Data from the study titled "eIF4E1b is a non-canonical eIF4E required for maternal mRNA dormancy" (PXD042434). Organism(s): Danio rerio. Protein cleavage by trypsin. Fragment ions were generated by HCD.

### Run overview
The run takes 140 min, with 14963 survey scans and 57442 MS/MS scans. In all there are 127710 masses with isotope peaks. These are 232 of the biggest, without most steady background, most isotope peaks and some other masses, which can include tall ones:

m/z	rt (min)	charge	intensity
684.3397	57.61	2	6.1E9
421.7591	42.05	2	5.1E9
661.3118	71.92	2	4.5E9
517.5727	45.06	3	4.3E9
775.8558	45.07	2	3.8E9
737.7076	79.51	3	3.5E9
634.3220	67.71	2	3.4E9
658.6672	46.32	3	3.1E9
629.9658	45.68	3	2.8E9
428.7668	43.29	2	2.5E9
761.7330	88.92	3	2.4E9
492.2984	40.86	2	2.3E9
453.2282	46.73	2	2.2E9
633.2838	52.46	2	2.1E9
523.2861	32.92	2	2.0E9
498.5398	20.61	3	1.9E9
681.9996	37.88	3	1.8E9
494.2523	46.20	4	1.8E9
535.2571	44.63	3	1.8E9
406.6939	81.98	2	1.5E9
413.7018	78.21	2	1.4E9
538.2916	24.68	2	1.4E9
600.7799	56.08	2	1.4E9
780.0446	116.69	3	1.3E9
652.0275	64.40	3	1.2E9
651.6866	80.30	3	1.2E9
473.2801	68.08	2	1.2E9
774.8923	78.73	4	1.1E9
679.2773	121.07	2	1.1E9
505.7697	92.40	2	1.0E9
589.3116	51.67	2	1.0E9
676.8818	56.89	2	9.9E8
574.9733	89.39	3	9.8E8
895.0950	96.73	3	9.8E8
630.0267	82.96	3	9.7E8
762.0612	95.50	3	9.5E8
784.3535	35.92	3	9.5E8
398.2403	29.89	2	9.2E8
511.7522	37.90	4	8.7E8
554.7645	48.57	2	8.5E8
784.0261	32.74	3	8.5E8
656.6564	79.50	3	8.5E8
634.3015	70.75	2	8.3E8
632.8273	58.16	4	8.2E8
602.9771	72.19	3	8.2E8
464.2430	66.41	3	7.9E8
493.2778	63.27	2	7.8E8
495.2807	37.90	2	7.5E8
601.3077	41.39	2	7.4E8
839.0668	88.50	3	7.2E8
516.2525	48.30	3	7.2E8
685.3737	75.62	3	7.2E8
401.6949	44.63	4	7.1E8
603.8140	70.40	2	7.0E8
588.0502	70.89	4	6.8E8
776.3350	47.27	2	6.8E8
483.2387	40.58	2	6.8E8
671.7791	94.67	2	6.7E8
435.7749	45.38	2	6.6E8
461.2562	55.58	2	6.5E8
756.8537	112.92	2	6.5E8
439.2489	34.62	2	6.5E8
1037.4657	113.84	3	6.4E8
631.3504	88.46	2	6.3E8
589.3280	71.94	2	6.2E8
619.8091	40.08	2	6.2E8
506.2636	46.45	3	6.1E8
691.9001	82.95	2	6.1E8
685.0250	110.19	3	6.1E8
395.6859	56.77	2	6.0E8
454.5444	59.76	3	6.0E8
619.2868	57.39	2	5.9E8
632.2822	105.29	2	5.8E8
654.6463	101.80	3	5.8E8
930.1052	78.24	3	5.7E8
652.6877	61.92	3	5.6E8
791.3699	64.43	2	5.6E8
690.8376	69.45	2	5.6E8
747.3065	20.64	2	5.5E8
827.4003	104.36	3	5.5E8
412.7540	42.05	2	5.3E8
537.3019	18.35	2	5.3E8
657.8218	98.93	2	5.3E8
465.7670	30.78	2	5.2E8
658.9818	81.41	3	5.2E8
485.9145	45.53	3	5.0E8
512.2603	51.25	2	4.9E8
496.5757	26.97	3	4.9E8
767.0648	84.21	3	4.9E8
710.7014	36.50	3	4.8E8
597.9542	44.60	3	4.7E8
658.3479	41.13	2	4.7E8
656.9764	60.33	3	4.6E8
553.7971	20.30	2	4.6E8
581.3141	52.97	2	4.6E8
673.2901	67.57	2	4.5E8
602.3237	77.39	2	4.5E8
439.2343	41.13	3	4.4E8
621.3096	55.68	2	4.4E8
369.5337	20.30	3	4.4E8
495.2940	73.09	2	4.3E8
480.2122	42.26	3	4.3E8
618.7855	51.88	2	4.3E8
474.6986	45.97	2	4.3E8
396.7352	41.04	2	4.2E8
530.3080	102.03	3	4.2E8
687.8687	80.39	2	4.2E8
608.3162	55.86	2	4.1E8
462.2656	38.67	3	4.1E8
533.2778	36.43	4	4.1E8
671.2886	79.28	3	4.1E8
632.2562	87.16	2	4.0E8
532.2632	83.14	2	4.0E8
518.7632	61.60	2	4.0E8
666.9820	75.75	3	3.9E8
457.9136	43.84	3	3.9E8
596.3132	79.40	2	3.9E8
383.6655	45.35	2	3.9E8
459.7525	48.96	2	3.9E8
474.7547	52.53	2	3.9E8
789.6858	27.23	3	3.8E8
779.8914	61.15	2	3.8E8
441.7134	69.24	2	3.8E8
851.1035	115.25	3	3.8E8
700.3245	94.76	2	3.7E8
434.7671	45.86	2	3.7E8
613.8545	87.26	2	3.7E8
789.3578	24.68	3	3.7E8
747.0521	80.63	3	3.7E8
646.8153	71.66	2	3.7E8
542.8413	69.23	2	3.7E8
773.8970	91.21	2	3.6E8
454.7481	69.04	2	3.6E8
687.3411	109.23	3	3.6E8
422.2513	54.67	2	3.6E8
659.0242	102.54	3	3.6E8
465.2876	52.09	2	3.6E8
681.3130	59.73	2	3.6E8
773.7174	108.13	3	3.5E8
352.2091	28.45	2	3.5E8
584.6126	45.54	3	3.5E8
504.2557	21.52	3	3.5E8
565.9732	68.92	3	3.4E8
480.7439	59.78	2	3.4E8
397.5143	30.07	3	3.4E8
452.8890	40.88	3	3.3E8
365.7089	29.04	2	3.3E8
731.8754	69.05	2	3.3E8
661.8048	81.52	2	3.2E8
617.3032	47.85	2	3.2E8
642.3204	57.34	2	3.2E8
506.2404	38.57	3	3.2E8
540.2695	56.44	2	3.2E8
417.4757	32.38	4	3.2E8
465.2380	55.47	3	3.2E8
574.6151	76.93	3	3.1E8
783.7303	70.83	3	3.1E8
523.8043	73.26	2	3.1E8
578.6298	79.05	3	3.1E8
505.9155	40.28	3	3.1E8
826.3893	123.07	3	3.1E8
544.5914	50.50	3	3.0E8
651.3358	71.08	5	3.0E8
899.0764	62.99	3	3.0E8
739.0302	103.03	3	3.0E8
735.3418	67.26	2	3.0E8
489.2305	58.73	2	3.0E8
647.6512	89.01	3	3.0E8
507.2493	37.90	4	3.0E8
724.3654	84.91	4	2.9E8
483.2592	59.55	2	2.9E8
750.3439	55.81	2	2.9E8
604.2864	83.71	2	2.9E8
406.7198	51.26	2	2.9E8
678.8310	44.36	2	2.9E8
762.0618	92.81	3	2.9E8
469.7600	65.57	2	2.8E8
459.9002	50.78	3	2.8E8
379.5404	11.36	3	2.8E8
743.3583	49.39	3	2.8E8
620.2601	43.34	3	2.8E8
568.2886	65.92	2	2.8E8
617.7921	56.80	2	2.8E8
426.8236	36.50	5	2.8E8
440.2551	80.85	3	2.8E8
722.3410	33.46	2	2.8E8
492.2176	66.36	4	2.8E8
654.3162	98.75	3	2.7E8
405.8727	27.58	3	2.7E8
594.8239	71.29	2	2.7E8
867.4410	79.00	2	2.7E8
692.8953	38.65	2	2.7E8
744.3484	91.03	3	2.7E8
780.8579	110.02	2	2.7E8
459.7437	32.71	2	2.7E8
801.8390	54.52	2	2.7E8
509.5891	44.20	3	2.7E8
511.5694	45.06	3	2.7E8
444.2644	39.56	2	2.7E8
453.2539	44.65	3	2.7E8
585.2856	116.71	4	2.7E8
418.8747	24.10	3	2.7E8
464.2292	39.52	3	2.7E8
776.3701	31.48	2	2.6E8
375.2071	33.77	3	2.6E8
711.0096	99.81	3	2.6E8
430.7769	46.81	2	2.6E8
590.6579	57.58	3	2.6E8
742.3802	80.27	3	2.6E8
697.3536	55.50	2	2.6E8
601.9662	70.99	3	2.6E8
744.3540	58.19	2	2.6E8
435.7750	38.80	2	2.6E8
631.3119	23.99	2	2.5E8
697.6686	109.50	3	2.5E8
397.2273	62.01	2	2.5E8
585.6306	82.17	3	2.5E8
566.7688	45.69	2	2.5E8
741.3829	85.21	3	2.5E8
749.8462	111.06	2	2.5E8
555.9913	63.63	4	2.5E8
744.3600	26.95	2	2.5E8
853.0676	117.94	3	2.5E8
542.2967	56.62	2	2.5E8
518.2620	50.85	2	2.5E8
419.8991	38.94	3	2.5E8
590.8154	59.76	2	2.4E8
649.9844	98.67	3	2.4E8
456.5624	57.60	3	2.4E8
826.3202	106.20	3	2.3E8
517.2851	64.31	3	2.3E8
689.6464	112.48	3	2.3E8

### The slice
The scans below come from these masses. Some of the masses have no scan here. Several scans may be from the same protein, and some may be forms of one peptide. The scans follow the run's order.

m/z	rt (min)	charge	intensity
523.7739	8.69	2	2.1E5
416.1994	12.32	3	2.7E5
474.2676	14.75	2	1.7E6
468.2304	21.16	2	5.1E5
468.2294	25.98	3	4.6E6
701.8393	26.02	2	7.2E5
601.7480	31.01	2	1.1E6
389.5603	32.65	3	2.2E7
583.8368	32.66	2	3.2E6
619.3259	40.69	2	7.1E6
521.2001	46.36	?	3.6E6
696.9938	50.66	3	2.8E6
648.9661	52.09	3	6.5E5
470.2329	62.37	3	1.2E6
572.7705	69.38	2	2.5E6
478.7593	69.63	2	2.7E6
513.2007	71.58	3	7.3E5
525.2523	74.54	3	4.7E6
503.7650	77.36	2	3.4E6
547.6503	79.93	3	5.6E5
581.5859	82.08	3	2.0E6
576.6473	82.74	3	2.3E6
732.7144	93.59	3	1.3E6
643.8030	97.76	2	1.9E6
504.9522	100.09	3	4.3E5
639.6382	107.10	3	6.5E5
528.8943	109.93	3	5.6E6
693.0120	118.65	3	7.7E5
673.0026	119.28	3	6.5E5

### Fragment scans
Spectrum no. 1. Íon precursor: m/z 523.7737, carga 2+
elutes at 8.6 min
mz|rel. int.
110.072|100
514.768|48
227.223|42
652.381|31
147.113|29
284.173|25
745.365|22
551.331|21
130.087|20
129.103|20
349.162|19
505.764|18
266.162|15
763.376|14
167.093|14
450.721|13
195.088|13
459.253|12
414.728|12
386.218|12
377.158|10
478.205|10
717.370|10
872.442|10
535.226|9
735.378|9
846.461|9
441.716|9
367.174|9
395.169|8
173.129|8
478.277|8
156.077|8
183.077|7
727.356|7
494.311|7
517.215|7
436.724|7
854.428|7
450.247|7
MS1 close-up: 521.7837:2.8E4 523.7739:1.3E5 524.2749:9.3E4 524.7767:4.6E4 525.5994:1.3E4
Peak identities: 110.072: H immonium, 129.103: y1-H2O, 130.087: y1-NH3, 147.113: y1, 167.093: int(GH-CO), 183.077: b2-H2O, 195.088: int(GH), 266.162: y2-H2O, 284.173: y2, 367.174: a4, 377.158: b4-H2O, 386.218: y7-H2O++, 395.169: b4, 414.728: y8-H2O++, 441.716: b9-H2O++, 450.247: y9-H2O++, 450.721: b9++, 459.253: y9++, 478.205: b5-H2O, 494.311: y4, 514.768: parent-H2O++, 535.226: b6-H2O, 551.331: y5, 652.381: y6, 735.378: a8, 745.365: b8-H2O, 763.376: b8, 846.461: y8
Best match: EAGHTGPLHK
Match probability: 0.99

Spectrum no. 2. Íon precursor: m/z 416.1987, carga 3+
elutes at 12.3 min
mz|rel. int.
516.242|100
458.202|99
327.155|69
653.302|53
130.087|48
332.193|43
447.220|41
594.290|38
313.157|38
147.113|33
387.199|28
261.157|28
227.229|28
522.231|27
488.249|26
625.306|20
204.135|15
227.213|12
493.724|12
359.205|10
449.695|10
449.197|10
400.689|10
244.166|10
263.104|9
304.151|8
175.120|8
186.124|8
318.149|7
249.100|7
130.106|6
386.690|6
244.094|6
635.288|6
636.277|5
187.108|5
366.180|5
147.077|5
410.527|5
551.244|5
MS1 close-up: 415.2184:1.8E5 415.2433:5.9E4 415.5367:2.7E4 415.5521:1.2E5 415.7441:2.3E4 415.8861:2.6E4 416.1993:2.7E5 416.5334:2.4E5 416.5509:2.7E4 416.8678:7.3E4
Peak identities: 130.087: y1-NH3, 147.113: y1, 186.124: y2-H2O, 187.108: y2-NH3, 204.135: y2, 244.094: int(DAG), 261.157: y3, 263.104: int(FD), 318.149: b5-H2O++, 327.155: b5++, 332.193: y4, 359.205: a3, 366.180: y7++, 387.199: b3, 400.689: b6++, 410.527: parent-NH3+++, 447.220: y5, 449.197: b7-H2O++, 449.695: b7-H2O++ 13C, 458.202: b7++, 488.249: a4, 493.724: b8++, 516.242: b4, 522.231: b9++, 594.290: y6, 625.306: a5, 635.288: b5-H2O, 636.277: b5-NH3, 653.302: b5
Best match: RTEEHFDAGGK
Match probability: 0.99

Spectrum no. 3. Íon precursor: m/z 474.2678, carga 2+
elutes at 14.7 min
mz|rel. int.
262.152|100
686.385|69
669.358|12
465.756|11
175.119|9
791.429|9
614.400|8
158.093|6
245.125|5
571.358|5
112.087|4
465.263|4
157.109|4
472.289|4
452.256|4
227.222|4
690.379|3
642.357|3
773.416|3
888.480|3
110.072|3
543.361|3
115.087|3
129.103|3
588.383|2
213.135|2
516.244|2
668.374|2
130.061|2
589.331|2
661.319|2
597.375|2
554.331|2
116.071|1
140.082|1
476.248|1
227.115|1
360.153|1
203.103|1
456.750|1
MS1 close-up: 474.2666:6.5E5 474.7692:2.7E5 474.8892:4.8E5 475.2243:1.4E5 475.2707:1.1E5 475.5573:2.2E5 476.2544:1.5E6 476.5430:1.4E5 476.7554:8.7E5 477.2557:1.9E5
Peak identities: 112.087: R-NH3 immonium, 157.109: y1-H2O, 158.093: y1-NH3, 175.119: y1, 203.103: int(TT), 245.125: y2-NH3, 262.152: y2, 360.153: y3-NH3, 465.263: parent-H2O++, 465.756: parent-NH3++, 472.289: b4, 476.248: y4, 543.361: a5, 554.331: b5-NH3, 571.358: b5, 589.331: y5, 668.374: b6-H2O, 669.358: b6-NH3, 686.385: b6, 690.379: y6, 773.416: b7, 791.429: y7
Best match: RTTLVDSR
Match probability: 0.99

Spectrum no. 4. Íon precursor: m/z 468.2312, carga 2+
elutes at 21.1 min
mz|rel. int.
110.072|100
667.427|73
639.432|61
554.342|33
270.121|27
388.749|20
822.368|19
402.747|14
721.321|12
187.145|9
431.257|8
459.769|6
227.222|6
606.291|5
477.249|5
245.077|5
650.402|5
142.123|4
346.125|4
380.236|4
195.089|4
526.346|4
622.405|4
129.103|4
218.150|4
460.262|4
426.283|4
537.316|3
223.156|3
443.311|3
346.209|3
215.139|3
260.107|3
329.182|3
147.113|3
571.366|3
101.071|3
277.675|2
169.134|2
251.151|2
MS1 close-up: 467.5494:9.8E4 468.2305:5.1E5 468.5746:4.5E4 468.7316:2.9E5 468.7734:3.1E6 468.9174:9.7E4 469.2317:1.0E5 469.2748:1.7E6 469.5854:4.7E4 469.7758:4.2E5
Peak identities: 101.071: Q immonium, 129.103: y1-H2O, 147.113: y1, 187.145: a2, 215.139: b2, 218.150: y2, 329.182: y3-NH3, 346.209: y3, 477.249: y4, 606.291: y5, 721.321: y6, 822.368: y7
Best match: ITDEMQAK
Match probability: 0.90

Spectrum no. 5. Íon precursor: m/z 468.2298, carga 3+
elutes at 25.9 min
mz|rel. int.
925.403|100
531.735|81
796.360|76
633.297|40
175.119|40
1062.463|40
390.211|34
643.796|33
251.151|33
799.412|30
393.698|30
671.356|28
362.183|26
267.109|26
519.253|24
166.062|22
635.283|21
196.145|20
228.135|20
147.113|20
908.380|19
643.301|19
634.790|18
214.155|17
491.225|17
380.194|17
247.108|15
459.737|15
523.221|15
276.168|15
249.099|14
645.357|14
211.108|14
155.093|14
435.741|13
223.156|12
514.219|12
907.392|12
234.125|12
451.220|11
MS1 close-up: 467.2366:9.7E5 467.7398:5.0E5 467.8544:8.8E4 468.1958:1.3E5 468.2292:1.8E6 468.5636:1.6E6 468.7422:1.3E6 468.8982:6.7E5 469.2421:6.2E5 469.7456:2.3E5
Peak identities: 175.119: y1, 211.108: b2-NH3, 223.156: int(IH-CO), 228.135: b2, 249.099: int(HE-H2O), 251.151: int(IH), 267.109: int(HE), 276.168: y2, 362.183: int(IHE-H2O), 380.194: int(IHE), 390.211: y3, 519.253: y4, 523.221: y8-NH3++, 531.735: y8++, 633.297: y5, 643.301: y10-H2O++, 643.796: y10-NH3++, 796.360: y6, 907.392: y7-H2O, 908.380: y7-NH3, 925.403: y7, 1062.463: y8
Best match: VQIHEYNENTR
Match probability: 0.99

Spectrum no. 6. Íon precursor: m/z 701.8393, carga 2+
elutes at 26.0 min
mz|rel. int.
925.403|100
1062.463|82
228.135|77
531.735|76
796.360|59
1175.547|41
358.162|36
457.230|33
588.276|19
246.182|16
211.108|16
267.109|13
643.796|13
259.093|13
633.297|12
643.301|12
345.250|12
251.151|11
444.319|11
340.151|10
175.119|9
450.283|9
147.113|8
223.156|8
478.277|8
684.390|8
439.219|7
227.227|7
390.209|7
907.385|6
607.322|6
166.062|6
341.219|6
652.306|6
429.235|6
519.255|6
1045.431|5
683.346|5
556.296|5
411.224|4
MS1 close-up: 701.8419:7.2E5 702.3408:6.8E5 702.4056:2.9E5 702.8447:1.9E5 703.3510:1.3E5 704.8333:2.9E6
Same neutral mass as scan 5, at another charge and at about the same time. The peaks in common include scan 5's y1, y3, y4, y5, y6, y7, y8 and y8++.
Peak identities: 175.119: y1, 211.108: b2-NH3, 223.156: int(IH-CO), 228.135: b2, 251.151: int(IH), 267.109: int(HE), 341.219: b3, 390.209: y3, 450.283: a4, 478.277: b4, 519.255: y4, 531.735: y8++, 588.276: y9++, 607.322: b5, 633.297: y5, 643.301: y10-H2O++, 643.796: y10-NH3++, 652.306: y10++, 796.360: y6, 907.385: y7-H2O, 925.403: y7, 1045.431: y8-NH3, 1062.463: y8, 1175.547: y9
Best match: VQIHEYNENTR
Match probability: 0.99

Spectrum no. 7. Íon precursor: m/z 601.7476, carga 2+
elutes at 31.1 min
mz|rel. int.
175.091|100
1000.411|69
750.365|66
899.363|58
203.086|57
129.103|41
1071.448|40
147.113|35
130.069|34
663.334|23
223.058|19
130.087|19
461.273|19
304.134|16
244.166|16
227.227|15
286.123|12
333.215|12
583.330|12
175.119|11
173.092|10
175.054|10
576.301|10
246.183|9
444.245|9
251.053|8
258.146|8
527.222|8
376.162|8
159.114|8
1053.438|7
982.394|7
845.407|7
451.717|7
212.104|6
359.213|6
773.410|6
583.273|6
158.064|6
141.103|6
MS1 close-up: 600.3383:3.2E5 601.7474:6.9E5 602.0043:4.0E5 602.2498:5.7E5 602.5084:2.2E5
Peak identities: 129.103: y1-H2O, 130.087: y1-NH3, 147.113: y1, 173.092: int(AT), 175.091: a2, 203.086: b2, 223.058: int(TC[+45.9877]-CO), 246.183: y2, 251.053: int(TC[+45.9877]), 286.123: b3-H2O, 304.134: b3, 333.215: y3, 444.245: y4-NH3, 461.273: y4, 527.222: y10-H2O++, 576.301: y5, 663.334: y6, 750.365: y7, 899.363: y8, 982.394: y9-H2O, 1000.411: y9, 1053.438: y10-H2O, 1071.448: y10
Best match: MATC[+45.9877]SSDQSVK
Match probability: 0.90

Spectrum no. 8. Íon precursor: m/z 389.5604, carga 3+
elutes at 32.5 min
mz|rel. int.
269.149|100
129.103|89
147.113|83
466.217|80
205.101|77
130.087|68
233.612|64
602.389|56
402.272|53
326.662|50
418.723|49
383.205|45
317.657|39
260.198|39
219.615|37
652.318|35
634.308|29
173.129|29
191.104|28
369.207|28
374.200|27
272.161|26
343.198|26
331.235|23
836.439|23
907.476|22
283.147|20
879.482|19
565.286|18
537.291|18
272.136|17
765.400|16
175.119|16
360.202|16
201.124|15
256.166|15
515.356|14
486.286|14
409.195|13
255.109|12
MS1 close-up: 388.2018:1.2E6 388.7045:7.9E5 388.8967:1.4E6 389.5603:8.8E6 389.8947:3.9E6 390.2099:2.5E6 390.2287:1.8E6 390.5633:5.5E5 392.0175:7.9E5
Peak identities: 129.103: y1-H2O, 130.087: y1-NH3, 147.113: y1, 173.129: int(SL-CO), 201.124: int(SL), 205.101: b3++, 233.612: b4++, 255.109: b2-NH3, 256.166: int(LAA), 260.198: y2, 272.136: b2, 272.161: int(SLA), 283.147: b5++, 317.657: b6-H2O++, 326.662: b6++, 331.235: y3, 343.198: int(SLAA), 374.200: b7-H2O++, 383.205: b7++, 402.272: y4, 409.195: b3, 418.723: b8++, 466.217: b4, 515.356: y5, 537.291: a5, 565.286: b5, 602.389: y6, 634.308: b6-H2O, 652.318: b6, 765.400: b7, 836.439: b8, 879.482: a9, 907.476: b9
Best match: DRHGVSLAALK
Match probability: 0.99

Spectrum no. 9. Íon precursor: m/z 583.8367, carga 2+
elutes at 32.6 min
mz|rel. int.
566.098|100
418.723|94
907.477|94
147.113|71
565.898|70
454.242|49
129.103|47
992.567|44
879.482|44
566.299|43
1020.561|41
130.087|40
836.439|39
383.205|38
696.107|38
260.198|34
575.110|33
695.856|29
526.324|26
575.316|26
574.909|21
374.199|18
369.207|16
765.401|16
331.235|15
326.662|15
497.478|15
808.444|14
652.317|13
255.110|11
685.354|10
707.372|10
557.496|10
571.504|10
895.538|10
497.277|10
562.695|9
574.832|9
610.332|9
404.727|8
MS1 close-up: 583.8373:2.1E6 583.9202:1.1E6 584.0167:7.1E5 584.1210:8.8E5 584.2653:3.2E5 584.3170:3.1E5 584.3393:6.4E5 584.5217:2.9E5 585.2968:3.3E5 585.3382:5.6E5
Same neutral mass as scan 8, at another charge and at about the same time. The peaks in common include scan 8's b7, b7++, b8, b8++, b9, y1, y2 and y3.
Peak identities: 129.103: y1-H2O, 130.087: y1-NH3, 147.113: y1, 255.110: b2-NH3, 260.198: y2, 326.662: b6++, 331.235: y3, 374.199: b7-H2O++, 383.205: b7++, 418.723: b8++, 454.242: b9++, 526.324: y10++, 574.832: parent-H2O++, 652.317: b6, 765.401: b7, 808.444: a8, 836.439: b8, 879.482: a9, 895.538: y9, 907.477: b9, 992.567: a10, 1020.561: b10
Best match: DRHGVSLAALK
Match probability: 0.99

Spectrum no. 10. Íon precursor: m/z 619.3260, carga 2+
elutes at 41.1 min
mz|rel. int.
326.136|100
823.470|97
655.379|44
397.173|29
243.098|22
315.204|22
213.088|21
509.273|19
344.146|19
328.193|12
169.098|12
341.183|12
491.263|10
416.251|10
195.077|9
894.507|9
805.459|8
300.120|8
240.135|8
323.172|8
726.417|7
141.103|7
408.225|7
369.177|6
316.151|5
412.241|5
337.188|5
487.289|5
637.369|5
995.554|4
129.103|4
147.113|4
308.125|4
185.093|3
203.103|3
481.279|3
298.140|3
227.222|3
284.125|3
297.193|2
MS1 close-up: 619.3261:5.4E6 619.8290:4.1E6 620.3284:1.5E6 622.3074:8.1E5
Peak identities: 129.103: y1-H2O, 141.103: int(AP-CO), 147.113: y1, 169.098: int(AP), 240.135: int(APA), 243.098: b2, 297.193: y3-H2O, 315.204: y3, 316.151: a3, 326.136: b3-H2O, 328.193: y7++, 337.188: int(APAP), 341.183: int(TAPA), 344.146: b3, 397.173: b4-H2O, 408.225: int(PAPAA), 412.241: y9++, 416.251: y4, 487.289: y5, 509.273: int(PAPAAT), 637.369: y7-H2O, 655.379: y7, 726.417: y8, 805.459: y9-H2O, 823.470: y9, 894.507: y10, 995.554: y11
Best match: [Acetyl]-AETAPAPAATPAK
Match probability: 0.99

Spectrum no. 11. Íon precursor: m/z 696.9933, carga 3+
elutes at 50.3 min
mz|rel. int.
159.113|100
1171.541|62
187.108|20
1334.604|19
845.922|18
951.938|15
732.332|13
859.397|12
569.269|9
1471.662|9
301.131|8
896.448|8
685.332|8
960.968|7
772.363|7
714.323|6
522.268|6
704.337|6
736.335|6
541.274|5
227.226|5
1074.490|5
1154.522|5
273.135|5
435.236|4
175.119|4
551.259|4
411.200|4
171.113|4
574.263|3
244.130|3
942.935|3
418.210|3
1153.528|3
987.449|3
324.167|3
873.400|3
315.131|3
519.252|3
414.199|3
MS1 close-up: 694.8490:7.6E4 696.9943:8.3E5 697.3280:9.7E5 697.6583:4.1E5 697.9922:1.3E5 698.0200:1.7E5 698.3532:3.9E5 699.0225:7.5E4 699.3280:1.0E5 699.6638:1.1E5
Peak identities: none
Best match: no reliable match

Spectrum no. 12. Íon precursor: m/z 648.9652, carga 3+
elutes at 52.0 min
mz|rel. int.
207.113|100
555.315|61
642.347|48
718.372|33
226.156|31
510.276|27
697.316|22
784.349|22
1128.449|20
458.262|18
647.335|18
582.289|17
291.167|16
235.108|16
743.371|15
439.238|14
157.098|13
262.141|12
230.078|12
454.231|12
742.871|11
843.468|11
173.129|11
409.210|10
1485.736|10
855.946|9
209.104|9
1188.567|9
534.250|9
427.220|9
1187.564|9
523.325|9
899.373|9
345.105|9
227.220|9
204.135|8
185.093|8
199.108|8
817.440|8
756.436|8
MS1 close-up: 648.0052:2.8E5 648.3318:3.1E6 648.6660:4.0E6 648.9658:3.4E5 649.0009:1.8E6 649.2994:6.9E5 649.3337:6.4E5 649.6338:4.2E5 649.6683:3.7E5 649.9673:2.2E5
Peak identities: 204.135: y2, 209.104: b2, 230.078: int(GGD), 291.167: y3, 345.105: int(GGDD), 439.238: int(PPMI), 454.231: y4, 510.276: int(PPMIA), 534.250: b5, 582.289: y6, 647.335: b6, 697.316: y7, 718.372: b7, 784.349: y8, 817.440: b8, 899.373: y9, 1128.449: y12
Best match: AHPPMIAVGGDDSN[Deamidated]GAYSGK
Match probability: 0.99

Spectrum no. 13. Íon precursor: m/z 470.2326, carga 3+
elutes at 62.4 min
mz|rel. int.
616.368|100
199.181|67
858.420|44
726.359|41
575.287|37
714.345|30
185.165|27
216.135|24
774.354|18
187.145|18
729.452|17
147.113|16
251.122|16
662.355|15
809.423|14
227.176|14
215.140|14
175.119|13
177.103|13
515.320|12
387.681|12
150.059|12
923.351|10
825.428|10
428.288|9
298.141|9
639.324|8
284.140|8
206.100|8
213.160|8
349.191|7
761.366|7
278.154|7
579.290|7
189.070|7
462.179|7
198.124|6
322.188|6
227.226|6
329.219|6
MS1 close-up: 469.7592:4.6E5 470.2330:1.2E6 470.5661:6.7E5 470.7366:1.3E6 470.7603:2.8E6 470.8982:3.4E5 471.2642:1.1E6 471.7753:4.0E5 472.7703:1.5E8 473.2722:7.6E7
Peak identities: 147.113: y1, 189.070: b2, 278.154: y2, 349.191: y3, 575.287: y5, 639.324: y11++, 761.366: y6, 858.420: y7
Best match: MGFSKPWPEAMK
Match probability: 0.99

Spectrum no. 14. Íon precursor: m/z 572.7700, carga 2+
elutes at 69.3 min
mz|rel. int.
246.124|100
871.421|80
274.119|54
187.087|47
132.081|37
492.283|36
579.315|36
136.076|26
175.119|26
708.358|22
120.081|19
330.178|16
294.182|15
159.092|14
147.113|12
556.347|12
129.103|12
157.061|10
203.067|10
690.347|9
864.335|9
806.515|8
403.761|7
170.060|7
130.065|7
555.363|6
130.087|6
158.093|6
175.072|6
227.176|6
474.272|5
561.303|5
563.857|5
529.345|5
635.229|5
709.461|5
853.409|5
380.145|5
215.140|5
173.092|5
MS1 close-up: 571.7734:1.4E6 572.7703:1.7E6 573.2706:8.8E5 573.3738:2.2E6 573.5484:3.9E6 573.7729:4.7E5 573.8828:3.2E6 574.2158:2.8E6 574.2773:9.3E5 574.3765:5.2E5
Peak identities: 120.081: F immonium, 129.103: y1-H2O, 130.087: y1-NH3, 136.076: Y immonium, 147.113: y1, 159.092: W immonium, 246.124: a2, 274.119: b2, 294.182: y2, 380.145: int(YES), 474.272: y4-H2O, 492.283: y4, 561.303: y5-H2O, 579.315: y5, 690.347: y6-H2O, 708.358: y6, 853.409: y7-H2O, 871.421: y7
Best match: SWYESPTFK
Match probability: 0.99

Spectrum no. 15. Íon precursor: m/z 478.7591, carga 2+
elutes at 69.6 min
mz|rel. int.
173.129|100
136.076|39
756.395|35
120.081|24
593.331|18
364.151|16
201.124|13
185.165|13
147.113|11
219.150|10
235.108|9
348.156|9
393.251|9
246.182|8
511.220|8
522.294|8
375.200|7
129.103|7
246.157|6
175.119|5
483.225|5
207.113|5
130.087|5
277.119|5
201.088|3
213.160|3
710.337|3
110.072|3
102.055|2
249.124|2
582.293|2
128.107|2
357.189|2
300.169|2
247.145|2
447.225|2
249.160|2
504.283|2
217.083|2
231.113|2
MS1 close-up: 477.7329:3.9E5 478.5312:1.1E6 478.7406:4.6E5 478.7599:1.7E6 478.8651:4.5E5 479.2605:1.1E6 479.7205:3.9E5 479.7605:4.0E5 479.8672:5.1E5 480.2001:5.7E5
Peak identities: 102.055: E immonium, 120.081: F immonium, 129.103: y1-H2O, 130.087: y1-NH3, 136.076: Y immonium, 147.113: y1, 173.129: a2, 201.088: int(AE), 201.124: b2, 207.113: int(YA-CO), 219.150: int(FV-CO), 235.108: int(YA), 246.182: y2, 247.145: int(FV), 249.124: int(EF-CO), 277.119: int(EF), 348.156: int(AEF), 364.151: int(YAE), 393.251: y3, 447.225: int(AEFV), 504.283: y4-H2O, 511.220: int(YAEF), 522.294: y4, 593.331: y5, 756.395: y6
Best match: SLYAEFVK
Match probability: 0.99

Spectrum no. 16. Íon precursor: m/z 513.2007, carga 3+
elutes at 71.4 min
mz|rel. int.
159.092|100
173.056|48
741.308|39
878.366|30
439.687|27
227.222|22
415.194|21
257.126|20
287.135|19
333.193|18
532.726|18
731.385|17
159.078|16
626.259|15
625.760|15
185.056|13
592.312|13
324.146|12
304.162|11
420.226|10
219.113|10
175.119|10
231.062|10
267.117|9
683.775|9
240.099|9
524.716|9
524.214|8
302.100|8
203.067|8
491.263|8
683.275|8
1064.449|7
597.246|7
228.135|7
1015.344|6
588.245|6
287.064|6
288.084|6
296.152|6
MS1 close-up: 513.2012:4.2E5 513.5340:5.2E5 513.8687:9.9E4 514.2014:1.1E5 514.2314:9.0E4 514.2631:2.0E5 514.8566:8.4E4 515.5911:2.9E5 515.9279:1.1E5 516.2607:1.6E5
Peak identities: 159.078: int(AS), 159.092: W immonium, 173.056: b2, 203.067: int(DD-CO), 231.062: int(DD), 287.064: int(HC[+45.9877]), 288.084: b3, 296.152: int(WH-CO), 302.100: int(DGE), 324.146: int(WH), 333.193: y2, 420.226: y3, 439.687: y7++, 491.263: y4, 524.214: y8-NH3++, 524.716: y8-NH3++ 13C, 532.726: y8++, 588.245: y9-H2O++, 592.312: y5, 597.246: y9++, 625.760: y10++, 626.259: y10++ 13C, 683.275: y11++, 683.775: y11++ 13C, 741.308: y6, 878.366: y7, 1064.449: y8
Best match: GDDGEWHC[+45.9877]TASWK
Match probability: 0.90

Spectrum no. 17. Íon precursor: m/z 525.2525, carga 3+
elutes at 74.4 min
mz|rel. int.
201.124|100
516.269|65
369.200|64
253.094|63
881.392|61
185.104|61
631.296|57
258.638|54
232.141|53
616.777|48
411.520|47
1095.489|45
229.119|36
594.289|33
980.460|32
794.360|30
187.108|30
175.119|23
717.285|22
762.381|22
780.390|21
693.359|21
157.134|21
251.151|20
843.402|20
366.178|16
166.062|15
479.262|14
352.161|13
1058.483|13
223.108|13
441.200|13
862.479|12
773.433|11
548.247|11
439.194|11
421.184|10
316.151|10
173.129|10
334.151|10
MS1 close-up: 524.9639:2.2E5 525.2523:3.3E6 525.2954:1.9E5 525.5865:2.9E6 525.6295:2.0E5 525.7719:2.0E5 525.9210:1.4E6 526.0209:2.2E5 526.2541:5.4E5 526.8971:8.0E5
Peak identities: 175.119: y1, 185.104: y3++, 187.108: int(VS), 201.124: a2, 229.119: b2, 232.141: y2, 251.151: int(IH), 253.094: int(HD), 258.638: y4++, 316.151: y5++, 352.161: int(HDV), 366.178: int(IHD), 369.200: y3, 411.520: y10+++, 439.194: int(HDVS), 441.200: y7++, 479.262: b4, 516.269: y4, 548.247: y9++, 594.289: b5, 616.777: y10++, 631.296: y5, 693.359: b6, 762.381: b7-H2O, 780.390: b7, 794.360: y6, 881.392: y7, 980.460: y8, 1058.483: b9, 1095.489: y9
Best match: DLIHDVSYDFHGR
Match probability: 0.99

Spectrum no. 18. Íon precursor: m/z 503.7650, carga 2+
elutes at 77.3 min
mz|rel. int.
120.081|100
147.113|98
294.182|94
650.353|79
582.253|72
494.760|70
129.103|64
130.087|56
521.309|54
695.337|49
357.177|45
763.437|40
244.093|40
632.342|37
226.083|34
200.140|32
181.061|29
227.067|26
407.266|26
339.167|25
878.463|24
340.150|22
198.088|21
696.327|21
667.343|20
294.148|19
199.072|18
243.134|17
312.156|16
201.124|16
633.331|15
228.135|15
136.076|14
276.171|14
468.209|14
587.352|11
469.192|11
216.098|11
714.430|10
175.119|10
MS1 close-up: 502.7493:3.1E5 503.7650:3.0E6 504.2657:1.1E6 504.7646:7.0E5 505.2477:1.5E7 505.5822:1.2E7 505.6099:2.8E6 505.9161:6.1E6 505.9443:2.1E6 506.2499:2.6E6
Peak identities: 120.081: F immonium, 129.103: y1-H2O, 130.087: y1-NH3, 147.113: y1, 200.140: int(NL-CO), 216.098: a2, 226.083: b2-H2O, 227.067: b2-NH3, 228.135: int(NL), 243.134: int(LE), 244.093: b2, 276.171: y2-H2O, 294.182: y2, 339.167: b3-H2O, 340.150: b3-NH3, 357.177: b3, 407.266: y3, 468.209: b4-H2O, 469.192: b4-NH3, 494.760: parent-H2O++, 521.309: y4, 582.253: b5-H2O, 632.342: y5-H2O, 633.331: y5-NH3, 650.353: y5, 695.337: b6-H2O, 696.327: b6-NH3, 763.437: y6, 878.463: y7
Best match: QDLENLFK
Match probability: 0.99

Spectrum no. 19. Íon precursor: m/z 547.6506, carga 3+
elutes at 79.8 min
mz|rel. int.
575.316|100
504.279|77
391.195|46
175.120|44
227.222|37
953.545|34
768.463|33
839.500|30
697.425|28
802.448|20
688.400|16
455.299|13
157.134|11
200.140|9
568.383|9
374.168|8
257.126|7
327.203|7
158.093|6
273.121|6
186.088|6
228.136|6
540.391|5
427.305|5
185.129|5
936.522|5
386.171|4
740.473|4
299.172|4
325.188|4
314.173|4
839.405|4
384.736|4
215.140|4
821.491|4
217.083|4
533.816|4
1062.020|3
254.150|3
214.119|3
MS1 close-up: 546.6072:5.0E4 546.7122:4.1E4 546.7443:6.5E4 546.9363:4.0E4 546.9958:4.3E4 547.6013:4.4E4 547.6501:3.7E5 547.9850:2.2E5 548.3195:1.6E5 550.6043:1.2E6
Peak identities: 157.134: int(LA-CO), 158.093: y1-NH3, 175.120: y1, 185.129: int(LA), 186.088: int(AN), 200.140: int(IN-CO), 214.119: int(NV), 215.140: int(IT), 217.083: int(TD), 228.136: int(IN), 257.126: int(AAN), 273.121: y2-NH3, 299.172: int(ANL), 314.173: int(LEA), 327.203: int(INV), 374.168: y3-NH3, 384.736: b7++, 386.171: int(EAAN), 391.195: y3, 427.305: a4, 455.299: b4, 504.279: y4, 533.816: b10++, 540.391: a5, 568.383: b5, 575.316: y5, 688.400: y6, 697.425: b6, 740.473: a7, 768.463: b7, 802.448: y7, 821.491: b8-H2O, 839.500: b8, 936.522: b9-NH3, 953.545: b9
Best match: KINVLEAANLAITDR
Match probability: 0.99

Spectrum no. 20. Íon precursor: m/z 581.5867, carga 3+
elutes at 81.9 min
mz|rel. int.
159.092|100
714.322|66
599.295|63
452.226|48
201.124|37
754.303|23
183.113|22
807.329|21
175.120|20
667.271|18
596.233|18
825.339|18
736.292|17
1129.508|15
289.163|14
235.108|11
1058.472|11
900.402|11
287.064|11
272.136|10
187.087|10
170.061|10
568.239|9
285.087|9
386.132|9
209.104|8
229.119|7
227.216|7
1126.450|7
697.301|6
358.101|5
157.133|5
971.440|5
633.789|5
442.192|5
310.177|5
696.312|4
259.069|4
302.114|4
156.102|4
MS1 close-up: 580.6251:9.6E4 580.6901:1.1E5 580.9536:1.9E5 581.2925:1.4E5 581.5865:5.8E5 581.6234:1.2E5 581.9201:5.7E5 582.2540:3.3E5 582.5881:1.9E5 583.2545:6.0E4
Peak identities: 159.092: W immonium, 175.120: y1, 201.124: a2, 209.104: int(HA), 229.119: b2, 259.069: int(C[+45.9877]H-CO), 272.136: y2-NH3, 287.064: int(C[+45.9877]H), 289.163: y2, 302.114: int(WD), 310.177: b3-H2O, 358.101: int(C[+45.9877]HA), 386.132: int(VC[+45.9877]H), 442.192: y6-NH3++, 452.226: y3, 596.233: b5-H2O, 599.295: y4, 633.789: y10++, 667.271: b6-H2O, 696.312: y5-H2O, 697.301: y5-NH3, 714.322: y5, 754.303: b7-H2O, 825.339: b8-H2O, 900.402: y6, 971.440: y7, 1058.472: y8, 1126.450: b10-H2O, 1129.508: y9
Best match: EVVC[+45.9877]HASAWDFYNR
Match probability: 0.90

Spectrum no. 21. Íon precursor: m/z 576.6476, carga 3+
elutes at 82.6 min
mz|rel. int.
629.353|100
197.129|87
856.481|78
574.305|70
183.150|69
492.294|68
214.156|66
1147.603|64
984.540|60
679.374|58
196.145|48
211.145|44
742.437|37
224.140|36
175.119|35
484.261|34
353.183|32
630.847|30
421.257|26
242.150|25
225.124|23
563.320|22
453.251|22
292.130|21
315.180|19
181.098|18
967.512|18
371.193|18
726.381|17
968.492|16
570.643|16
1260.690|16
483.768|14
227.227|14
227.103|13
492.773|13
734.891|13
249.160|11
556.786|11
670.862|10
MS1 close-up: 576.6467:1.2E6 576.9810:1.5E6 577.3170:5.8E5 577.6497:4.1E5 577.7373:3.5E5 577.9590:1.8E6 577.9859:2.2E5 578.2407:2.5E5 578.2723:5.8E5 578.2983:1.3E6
Peak identities: 175.119: y1, 183.150: int(PL-CO), 211.145: int(PL), 214.156: a2, 224.140: b2-H2O, 225.124: b2-NH3, 227.103: int(EP), 242.150: b2, 292.130: int(YQ), 315.180: y5++, 353.183: b3-H2O, 371.193: b3, 421.257: y3, 453.251: y11+++, 484.261: y8-NH3++, 492.294: y4, 492.773: y8++, 563.320: b5-H2O, 570.643: parent-H2O+++, 574.305: y9++, 629.353: y5, 630.847: y10++, 670.862: y11-NH3++, 679.374: y11++, 726.381: b6-H2O, 734.891: y12-H2O++, 742.437: y6, 856.481: y7, 967.512: y8-NH3, 968.492: b8-H2O, 984.540: y8, 1147.603: y9, 1260.690: y10
Best match: QLEPLYQNLHAFVR
Match probability: 0.99

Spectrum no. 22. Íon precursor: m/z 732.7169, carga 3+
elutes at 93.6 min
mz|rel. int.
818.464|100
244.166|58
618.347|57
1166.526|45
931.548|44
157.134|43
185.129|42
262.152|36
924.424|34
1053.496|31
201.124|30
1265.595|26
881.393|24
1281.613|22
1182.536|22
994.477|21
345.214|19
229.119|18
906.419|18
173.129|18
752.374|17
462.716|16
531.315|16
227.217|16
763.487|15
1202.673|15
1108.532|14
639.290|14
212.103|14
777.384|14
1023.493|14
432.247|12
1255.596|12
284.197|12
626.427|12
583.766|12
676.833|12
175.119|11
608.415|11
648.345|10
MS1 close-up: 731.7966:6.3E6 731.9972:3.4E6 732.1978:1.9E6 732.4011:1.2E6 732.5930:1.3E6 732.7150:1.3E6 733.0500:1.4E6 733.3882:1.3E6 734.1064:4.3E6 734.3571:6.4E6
Peak identities: 157.134: int(AI-CO), 173.129: int(LS-CO), 185.129: int(AI), 201.124: int(LS), 212.103: int(NP), 244.166: y2, 345.214: y3, 432.247: y4, 531.315: y5, 583.766: b12++, 618.347: y6, 639.290: int(PGFHEA), 818.464: y8, 881.393: b9, 931.548: y9, 994.477: b10, 1166.526: b12, 1202.673: y12, 1265.595: b13
Best match: GANPGFHEAIGDVLSLSVSTPK
Match probability: 0.90

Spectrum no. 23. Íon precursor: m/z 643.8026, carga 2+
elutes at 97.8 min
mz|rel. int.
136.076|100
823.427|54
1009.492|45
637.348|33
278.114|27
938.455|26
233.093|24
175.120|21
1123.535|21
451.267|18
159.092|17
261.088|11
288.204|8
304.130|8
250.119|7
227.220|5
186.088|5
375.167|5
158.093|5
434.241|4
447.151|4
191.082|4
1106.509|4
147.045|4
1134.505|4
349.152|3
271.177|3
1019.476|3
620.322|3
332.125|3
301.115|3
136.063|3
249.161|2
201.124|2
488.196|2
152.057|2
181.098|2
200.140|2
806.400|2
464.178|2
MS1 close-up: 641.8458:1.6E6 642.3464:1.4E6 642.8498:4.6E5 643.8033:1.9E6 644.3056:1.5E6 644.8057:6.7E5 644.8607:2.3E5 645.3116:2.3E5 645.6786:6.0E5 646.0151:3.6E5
Peak identities: 136.076: Y immonium, 158.093: y1-NH3, 159.092: W immonium, 175.120: y1, 186.088: int(NA), 250.119: a2, 261.088: b2-NH3, 271.177: y2-NH3, 278.114: b2, 288.204: y2, 301.115: int(NAD), 332.125: b3-NH3, 349.152: b3, 434.241: y3-NH3, 447.151: b4-NH3, 451.267: y3, 464.178: b4, 488.196: int(DWW), 620.322: y4-NH3, 637.348: y4, 806.400: y5-NH3, 823.427: y5, 938.455: y6, 1009.492: y7, 1106.509: y8-NH3, 1123.535: y8
Best match: YNADWWYLR
Match probability: 0.99

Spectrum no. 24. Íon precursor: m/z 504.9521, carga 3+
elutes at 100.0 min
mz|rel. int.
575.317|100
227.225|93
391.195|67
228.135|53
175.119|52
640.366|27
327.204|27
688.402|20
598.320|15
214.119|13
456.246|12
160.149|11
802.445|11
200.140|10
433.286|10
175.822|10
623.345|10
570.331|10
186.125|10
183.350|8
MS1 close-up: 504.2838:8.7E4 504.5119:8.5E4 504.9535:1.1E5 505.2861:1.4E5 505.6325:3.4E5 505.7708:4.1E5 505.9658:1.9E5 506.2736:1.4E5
Compared with scan 19, this peptide measures about 128.10 Da lighter. Shared peaks include scan 19's y1, y3, y5, y6 and y7. Shifted by that mass: that scan's b4 to 327.204 (b3 here), b7 to 640.366 (b6 here).
Peak identities: 175.119: y1, 186.125: int(NV-CO), 200.140: a2, 214.119: int(NV), 228.135: b2, 327.204: b3, 391.195: y3, 456.246: int(NVLE), 575.317: y5, 623.345: b6-NH3, 640.366: b6, 688.402: y6, 802.445: y7
Best match: INVLEAANLAITDR
Match probability: 0.99

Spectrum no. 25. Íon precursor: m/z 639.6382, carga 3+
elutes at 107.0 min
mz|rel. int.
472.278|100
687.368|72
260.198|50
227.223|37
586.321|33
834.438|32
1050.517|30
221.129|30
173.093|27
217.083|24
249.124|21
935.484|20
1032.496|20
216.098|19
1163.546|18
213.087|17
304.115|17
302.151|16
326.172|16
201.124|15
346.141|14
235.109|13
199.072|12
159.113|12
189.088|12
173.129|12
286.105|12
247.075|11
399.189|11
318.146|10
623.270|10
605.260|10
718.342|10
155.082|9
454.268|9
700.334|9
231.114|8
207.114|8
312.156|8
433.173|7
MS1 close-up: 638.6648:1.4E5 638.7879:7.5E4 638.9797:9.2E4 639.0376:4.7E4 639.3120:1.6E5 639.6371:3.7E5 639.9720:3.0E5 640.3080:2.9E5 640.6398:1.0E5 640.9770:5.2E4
Peak identities: 155.082: b2-H2O, 173.093: b2, 173.129: int(SL-CO), 189.088: int(SE-CO), 199.072: int(SE-H2O), 201.124: int(SL), 207.114: int(FS-CO), 213.087: int(PD), 216.098: int(TN), 217.083: int(SE), 221.129: int(TF-CO), 231.114: int(TF-H2O), 235.109: int(FS), 247.075: int(MD), 249.124: int(TF), 260.198: y2, 286.105: int(SES-H2O), 302.151: b3-H2O, 304.115: int(SES), 326.172: int(PDL), 454.268: y4-H2O, 472.278: y4, 586.321: y5, 605.260: b6-H2O, 623.270: b6, 687.368: y6, 718.342: b7-H2O, 834.438: y7, 935.484: y8, 1032.496: y9-H2O, 1050.517: y9, 1163.546: y10-H2O
Best match: ATFSESLMDTFTNPDLK
Match probability: 0.99

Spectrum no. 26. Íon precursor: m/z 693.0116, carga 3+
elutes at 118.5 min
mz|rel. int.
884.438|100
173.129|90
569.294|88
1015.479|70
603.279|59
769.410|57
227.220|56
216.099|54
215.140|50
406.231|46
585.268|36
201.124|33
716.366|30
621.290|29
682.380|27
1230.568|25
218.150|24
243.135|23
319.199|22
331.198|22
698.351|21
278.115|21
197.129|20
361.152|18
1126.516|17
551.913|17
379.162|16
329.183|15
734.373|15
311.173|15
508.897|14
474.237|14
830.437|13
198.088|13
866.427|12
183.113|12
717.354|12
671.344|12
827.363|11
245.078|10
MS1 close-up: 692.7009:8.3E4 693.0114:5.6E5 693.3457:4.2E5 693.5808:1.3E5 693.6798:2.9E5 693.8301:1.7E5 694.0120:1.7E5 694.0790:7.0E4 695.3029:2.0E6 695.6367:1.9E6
Peak identities: 198.088: int(NT-H2O), 201.124: y2-NH3, 215.140: a2, 216.099: int(NT), 218.150: y2, 243.135: b2, 278.115: int(YN), 311.173: int(NTI-H2O), 319.199: y3, 329.183: int(NTI), 361.152: int(YNT-H2O), 379.162: int(YNT), 406.231: y4, 569.294: y5, 603.279: b5-H2O, 621.290: b5, 682.380: y6, 716.366: b6-H2O, 717.354: b6-NH3, 734.373: b6, 769.410: y7, 830.437: b7-NH3, 866.427: y8-H2O, 884.438: y8, 1015.479: y9, 1126.516: y10-NH3, 1230.568: y11
Best match: ELYNTILSQMDSIYSTAK
Match probability: 0.99

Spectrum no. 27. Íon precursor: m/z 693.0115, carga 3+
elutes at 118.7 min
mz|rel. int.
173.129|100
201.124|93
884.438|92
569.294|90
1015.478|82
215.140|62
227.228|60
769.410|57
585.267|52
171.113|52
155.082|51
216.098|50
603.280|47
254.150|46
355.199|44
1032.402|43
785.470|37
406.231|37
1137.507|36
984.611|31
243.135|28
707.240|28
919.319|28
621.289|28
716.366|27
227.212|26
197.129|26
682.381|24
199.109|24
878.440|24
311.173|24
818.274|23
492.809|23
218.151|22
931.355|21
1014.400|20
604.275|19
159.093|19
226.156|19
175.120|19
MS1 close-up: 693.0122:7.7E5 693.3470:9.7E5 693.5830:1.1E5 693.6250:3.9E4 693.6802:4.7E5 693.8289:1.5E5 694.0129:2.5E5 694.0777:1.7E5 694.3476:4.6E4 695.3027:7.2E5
The same precursor as scan 26 and at about the same time. The peaks in common include scan 26's b5, y2, y4, y5, y6, y7, y8 and y9.
Peak identities: 201.124: y2-NH3, 215.140: a2, 216.098: int(NT), 218.151: y2, 243.135: b2, 406.231: y4, 569.294: y5, 603.280: b5-H2O, 621.289: b5, 682.381: y6, 716.366: b6-H2O, 769.410: y7, 884.438: y8, 1015.478: y9
Best match: ELYNTILSQMDSIYSTAK
Match probability: 0.99

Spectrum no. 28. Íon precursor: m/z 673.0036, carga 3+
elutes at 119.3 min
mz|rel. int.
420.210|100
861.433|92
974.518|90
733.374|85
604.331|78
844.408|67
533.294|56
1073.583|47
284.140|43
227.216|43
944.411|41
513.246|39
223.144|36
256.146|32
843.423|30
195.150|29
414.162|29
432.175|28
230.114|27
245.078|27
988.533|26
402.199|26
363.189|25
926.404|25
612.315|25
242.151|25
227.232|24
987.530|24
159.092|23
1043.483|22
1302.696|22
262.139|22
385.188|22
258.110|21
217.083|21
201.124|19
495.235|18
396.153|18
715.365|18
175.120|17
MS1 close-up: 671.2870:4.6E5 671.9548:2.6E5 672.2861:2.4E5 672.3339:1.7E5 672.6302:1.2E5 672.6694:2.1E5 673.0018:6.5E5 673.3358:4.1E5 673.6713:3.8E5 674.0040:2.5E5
Peak identities: 159.092: W immonium, 217.083: int(SE), 230.114: int(TQ), 242.151: int(LQ), 256.146: int(PW-CO), 258.110: int(QE), 262.139: y2, 284.140: int(PW), 363.189: y3, 385.188: int(PWT), 402.199: y4-H2O, 414.162: b5-H2O, 420.210: y4, 432.175: b5, 513.246: int(PWTQ), 533.294: y5, 604.331: y6, 612.315: int(PWTQV), 715.365: y7-H2O, 733.374: y7, 843.423: y8-H2O, 844.408: y8-NH3, 861.433: y8, 926.404: b9-H2O, 944.411: b9, 974.518: y9, 1043.483: b10, 1073.583: y10, 1302.696: y12
Best match: AGSSEPWTQVLQEALGTDK
Match probability: 0.99

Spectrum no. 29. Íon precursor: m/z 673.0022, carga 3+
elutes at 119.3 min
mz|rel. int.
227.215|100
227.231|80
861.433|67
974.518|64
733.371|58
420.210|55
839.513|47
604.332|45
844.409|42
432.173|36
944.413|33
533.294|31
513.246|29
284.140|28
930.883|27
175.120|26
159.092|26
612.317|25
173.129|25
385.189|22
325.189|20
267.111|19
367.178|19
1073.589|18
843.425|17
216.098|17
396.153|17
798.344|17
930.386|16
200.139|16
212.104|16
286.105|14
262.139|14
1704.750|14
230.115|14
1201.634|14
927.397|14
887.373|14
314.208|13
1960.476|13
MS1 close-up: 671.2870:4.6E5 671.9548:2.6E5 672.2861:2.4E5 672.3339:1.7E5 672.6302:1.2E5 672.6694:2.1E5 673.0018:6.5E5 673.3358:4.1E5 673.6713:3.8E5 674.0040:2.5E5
Same precursor as scan 28 and at about the same time. Shared peaks include that scan's y2, y4, y5, y6, y7, y8, y9 and y10.
Peak identities: 159.092: W immonium, 212.104: int(TQ-H2O), 216.098: b3, 230.115: int(TQ), 262.139: y2, 284.140: int(PW), 367.178: int(PWT-H2O), 385.189: int(PWT), 420.210: y4, 432.173: b5, 513.246: int(PWTQ), 533.294: y5, 604.332: y6, 612.317: int(PWTQV), 733.371: y7, 798.344: b8-H2O, 843.425: y8-H2O, 844.409: y8-NH3, 861.433: y8, 944.413: b9, 974.518: y9, 1073.589: y10, 1201.634: y11
Best match: AGSSEPWTQVLQEALGTDK
Match probability: 0.99

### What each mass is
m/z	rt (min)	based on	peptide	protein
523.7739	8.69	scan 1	EAGHTGPLHK	ace
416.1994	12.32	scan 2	RTEEHFDAGGK	ace
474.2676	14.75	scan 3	RTTLVDSR	seh1l
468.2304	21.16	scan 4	ITDEMQAK	ace
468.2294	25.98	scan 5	VQIHEYNENTR	seh1l
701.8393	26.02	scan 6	VQIHEYNENTR	seh1l
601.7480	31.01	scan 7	MATC[+45.9877]SSDQSVK	seh1l
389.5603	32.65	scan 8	DRHGVSLAALK	Histone H1-like (A0AC58IZ23)
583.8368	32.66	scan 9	DRHGVSLAALK	Histone H1-like (A0AC58IZ23)
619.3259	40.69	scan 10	[Acetyl]-AETAPAPAATPAK	Histone H1-like (A0AC58IZ23)
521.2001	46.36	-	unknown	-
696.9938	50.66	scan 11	unknown	-
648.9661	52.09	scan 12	AHPPMIAVGGDDSN[Deamidated]GAYSGK	seh1l
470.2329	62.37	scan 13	MGFSKPWPEAMK	ace
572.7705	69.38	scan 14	SWYESPTFK	ace
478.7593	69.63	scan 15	SLYAEFVK	ace
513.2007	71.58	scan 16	GDDGEWHC[+45.9877]TASWK	seh1l
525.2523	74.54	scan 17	DLIHDVSYDFHGR	seh1l
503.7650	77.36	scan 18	QDLENLFK	ace
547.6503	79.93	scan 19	KINVLEAANLAITDR	ace
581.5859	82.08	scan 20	EVVC[+45.9877]HASAWDFYNR	ace
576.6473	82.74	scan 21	QLEPLYQNLHAFVR	ace
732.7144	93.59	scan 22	GANPGFHEAIGDVLSLSVSTPK	ace
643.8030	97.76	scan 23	YNADWWYLR	ace
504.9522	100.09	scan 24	INVLEAANLAITDR	ace
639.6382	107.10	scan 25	ATFSESLMDTFTNPDLK	ace
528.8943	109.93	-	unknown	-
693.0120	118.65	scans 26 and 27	ELYNTILSQMDSIYSTAK	ace
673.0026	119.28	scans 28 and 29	AGSSEPWTQVLQEALGTDK	ace

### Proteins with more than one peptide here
- Scans 1, 2, 4, 13, 14, 15, 18, 19, 20, 21, 22, 23, 24, 25, 26, 27, 28 and 29: 16 peptides of Angiotensin-converting enzyme (ace, E7FFA5). These scans cover residues 132-148, 153-185, 230-237, 257-287, 384-397, 439-460, 516-524, 536-546, 575-584, 603-621, 671-678 and 1201-1212 of its 1324 residues.
- Scans 3, 5, 6, 7, 12, 16 and 17: 6 peptides of Nucleoporin SEH1 (seh1l, Q6TGU2). These scans cover residues 13-25, 27-37, 42-54, 106-113 and 177-207 of its 364 residues.
- Scans 8, 9 and 10: 2 peptides of Histone H1-like (LOC141374966, A0AC58IZ23). These scans cover residues 2-14 and 44-54 of its 206 residues.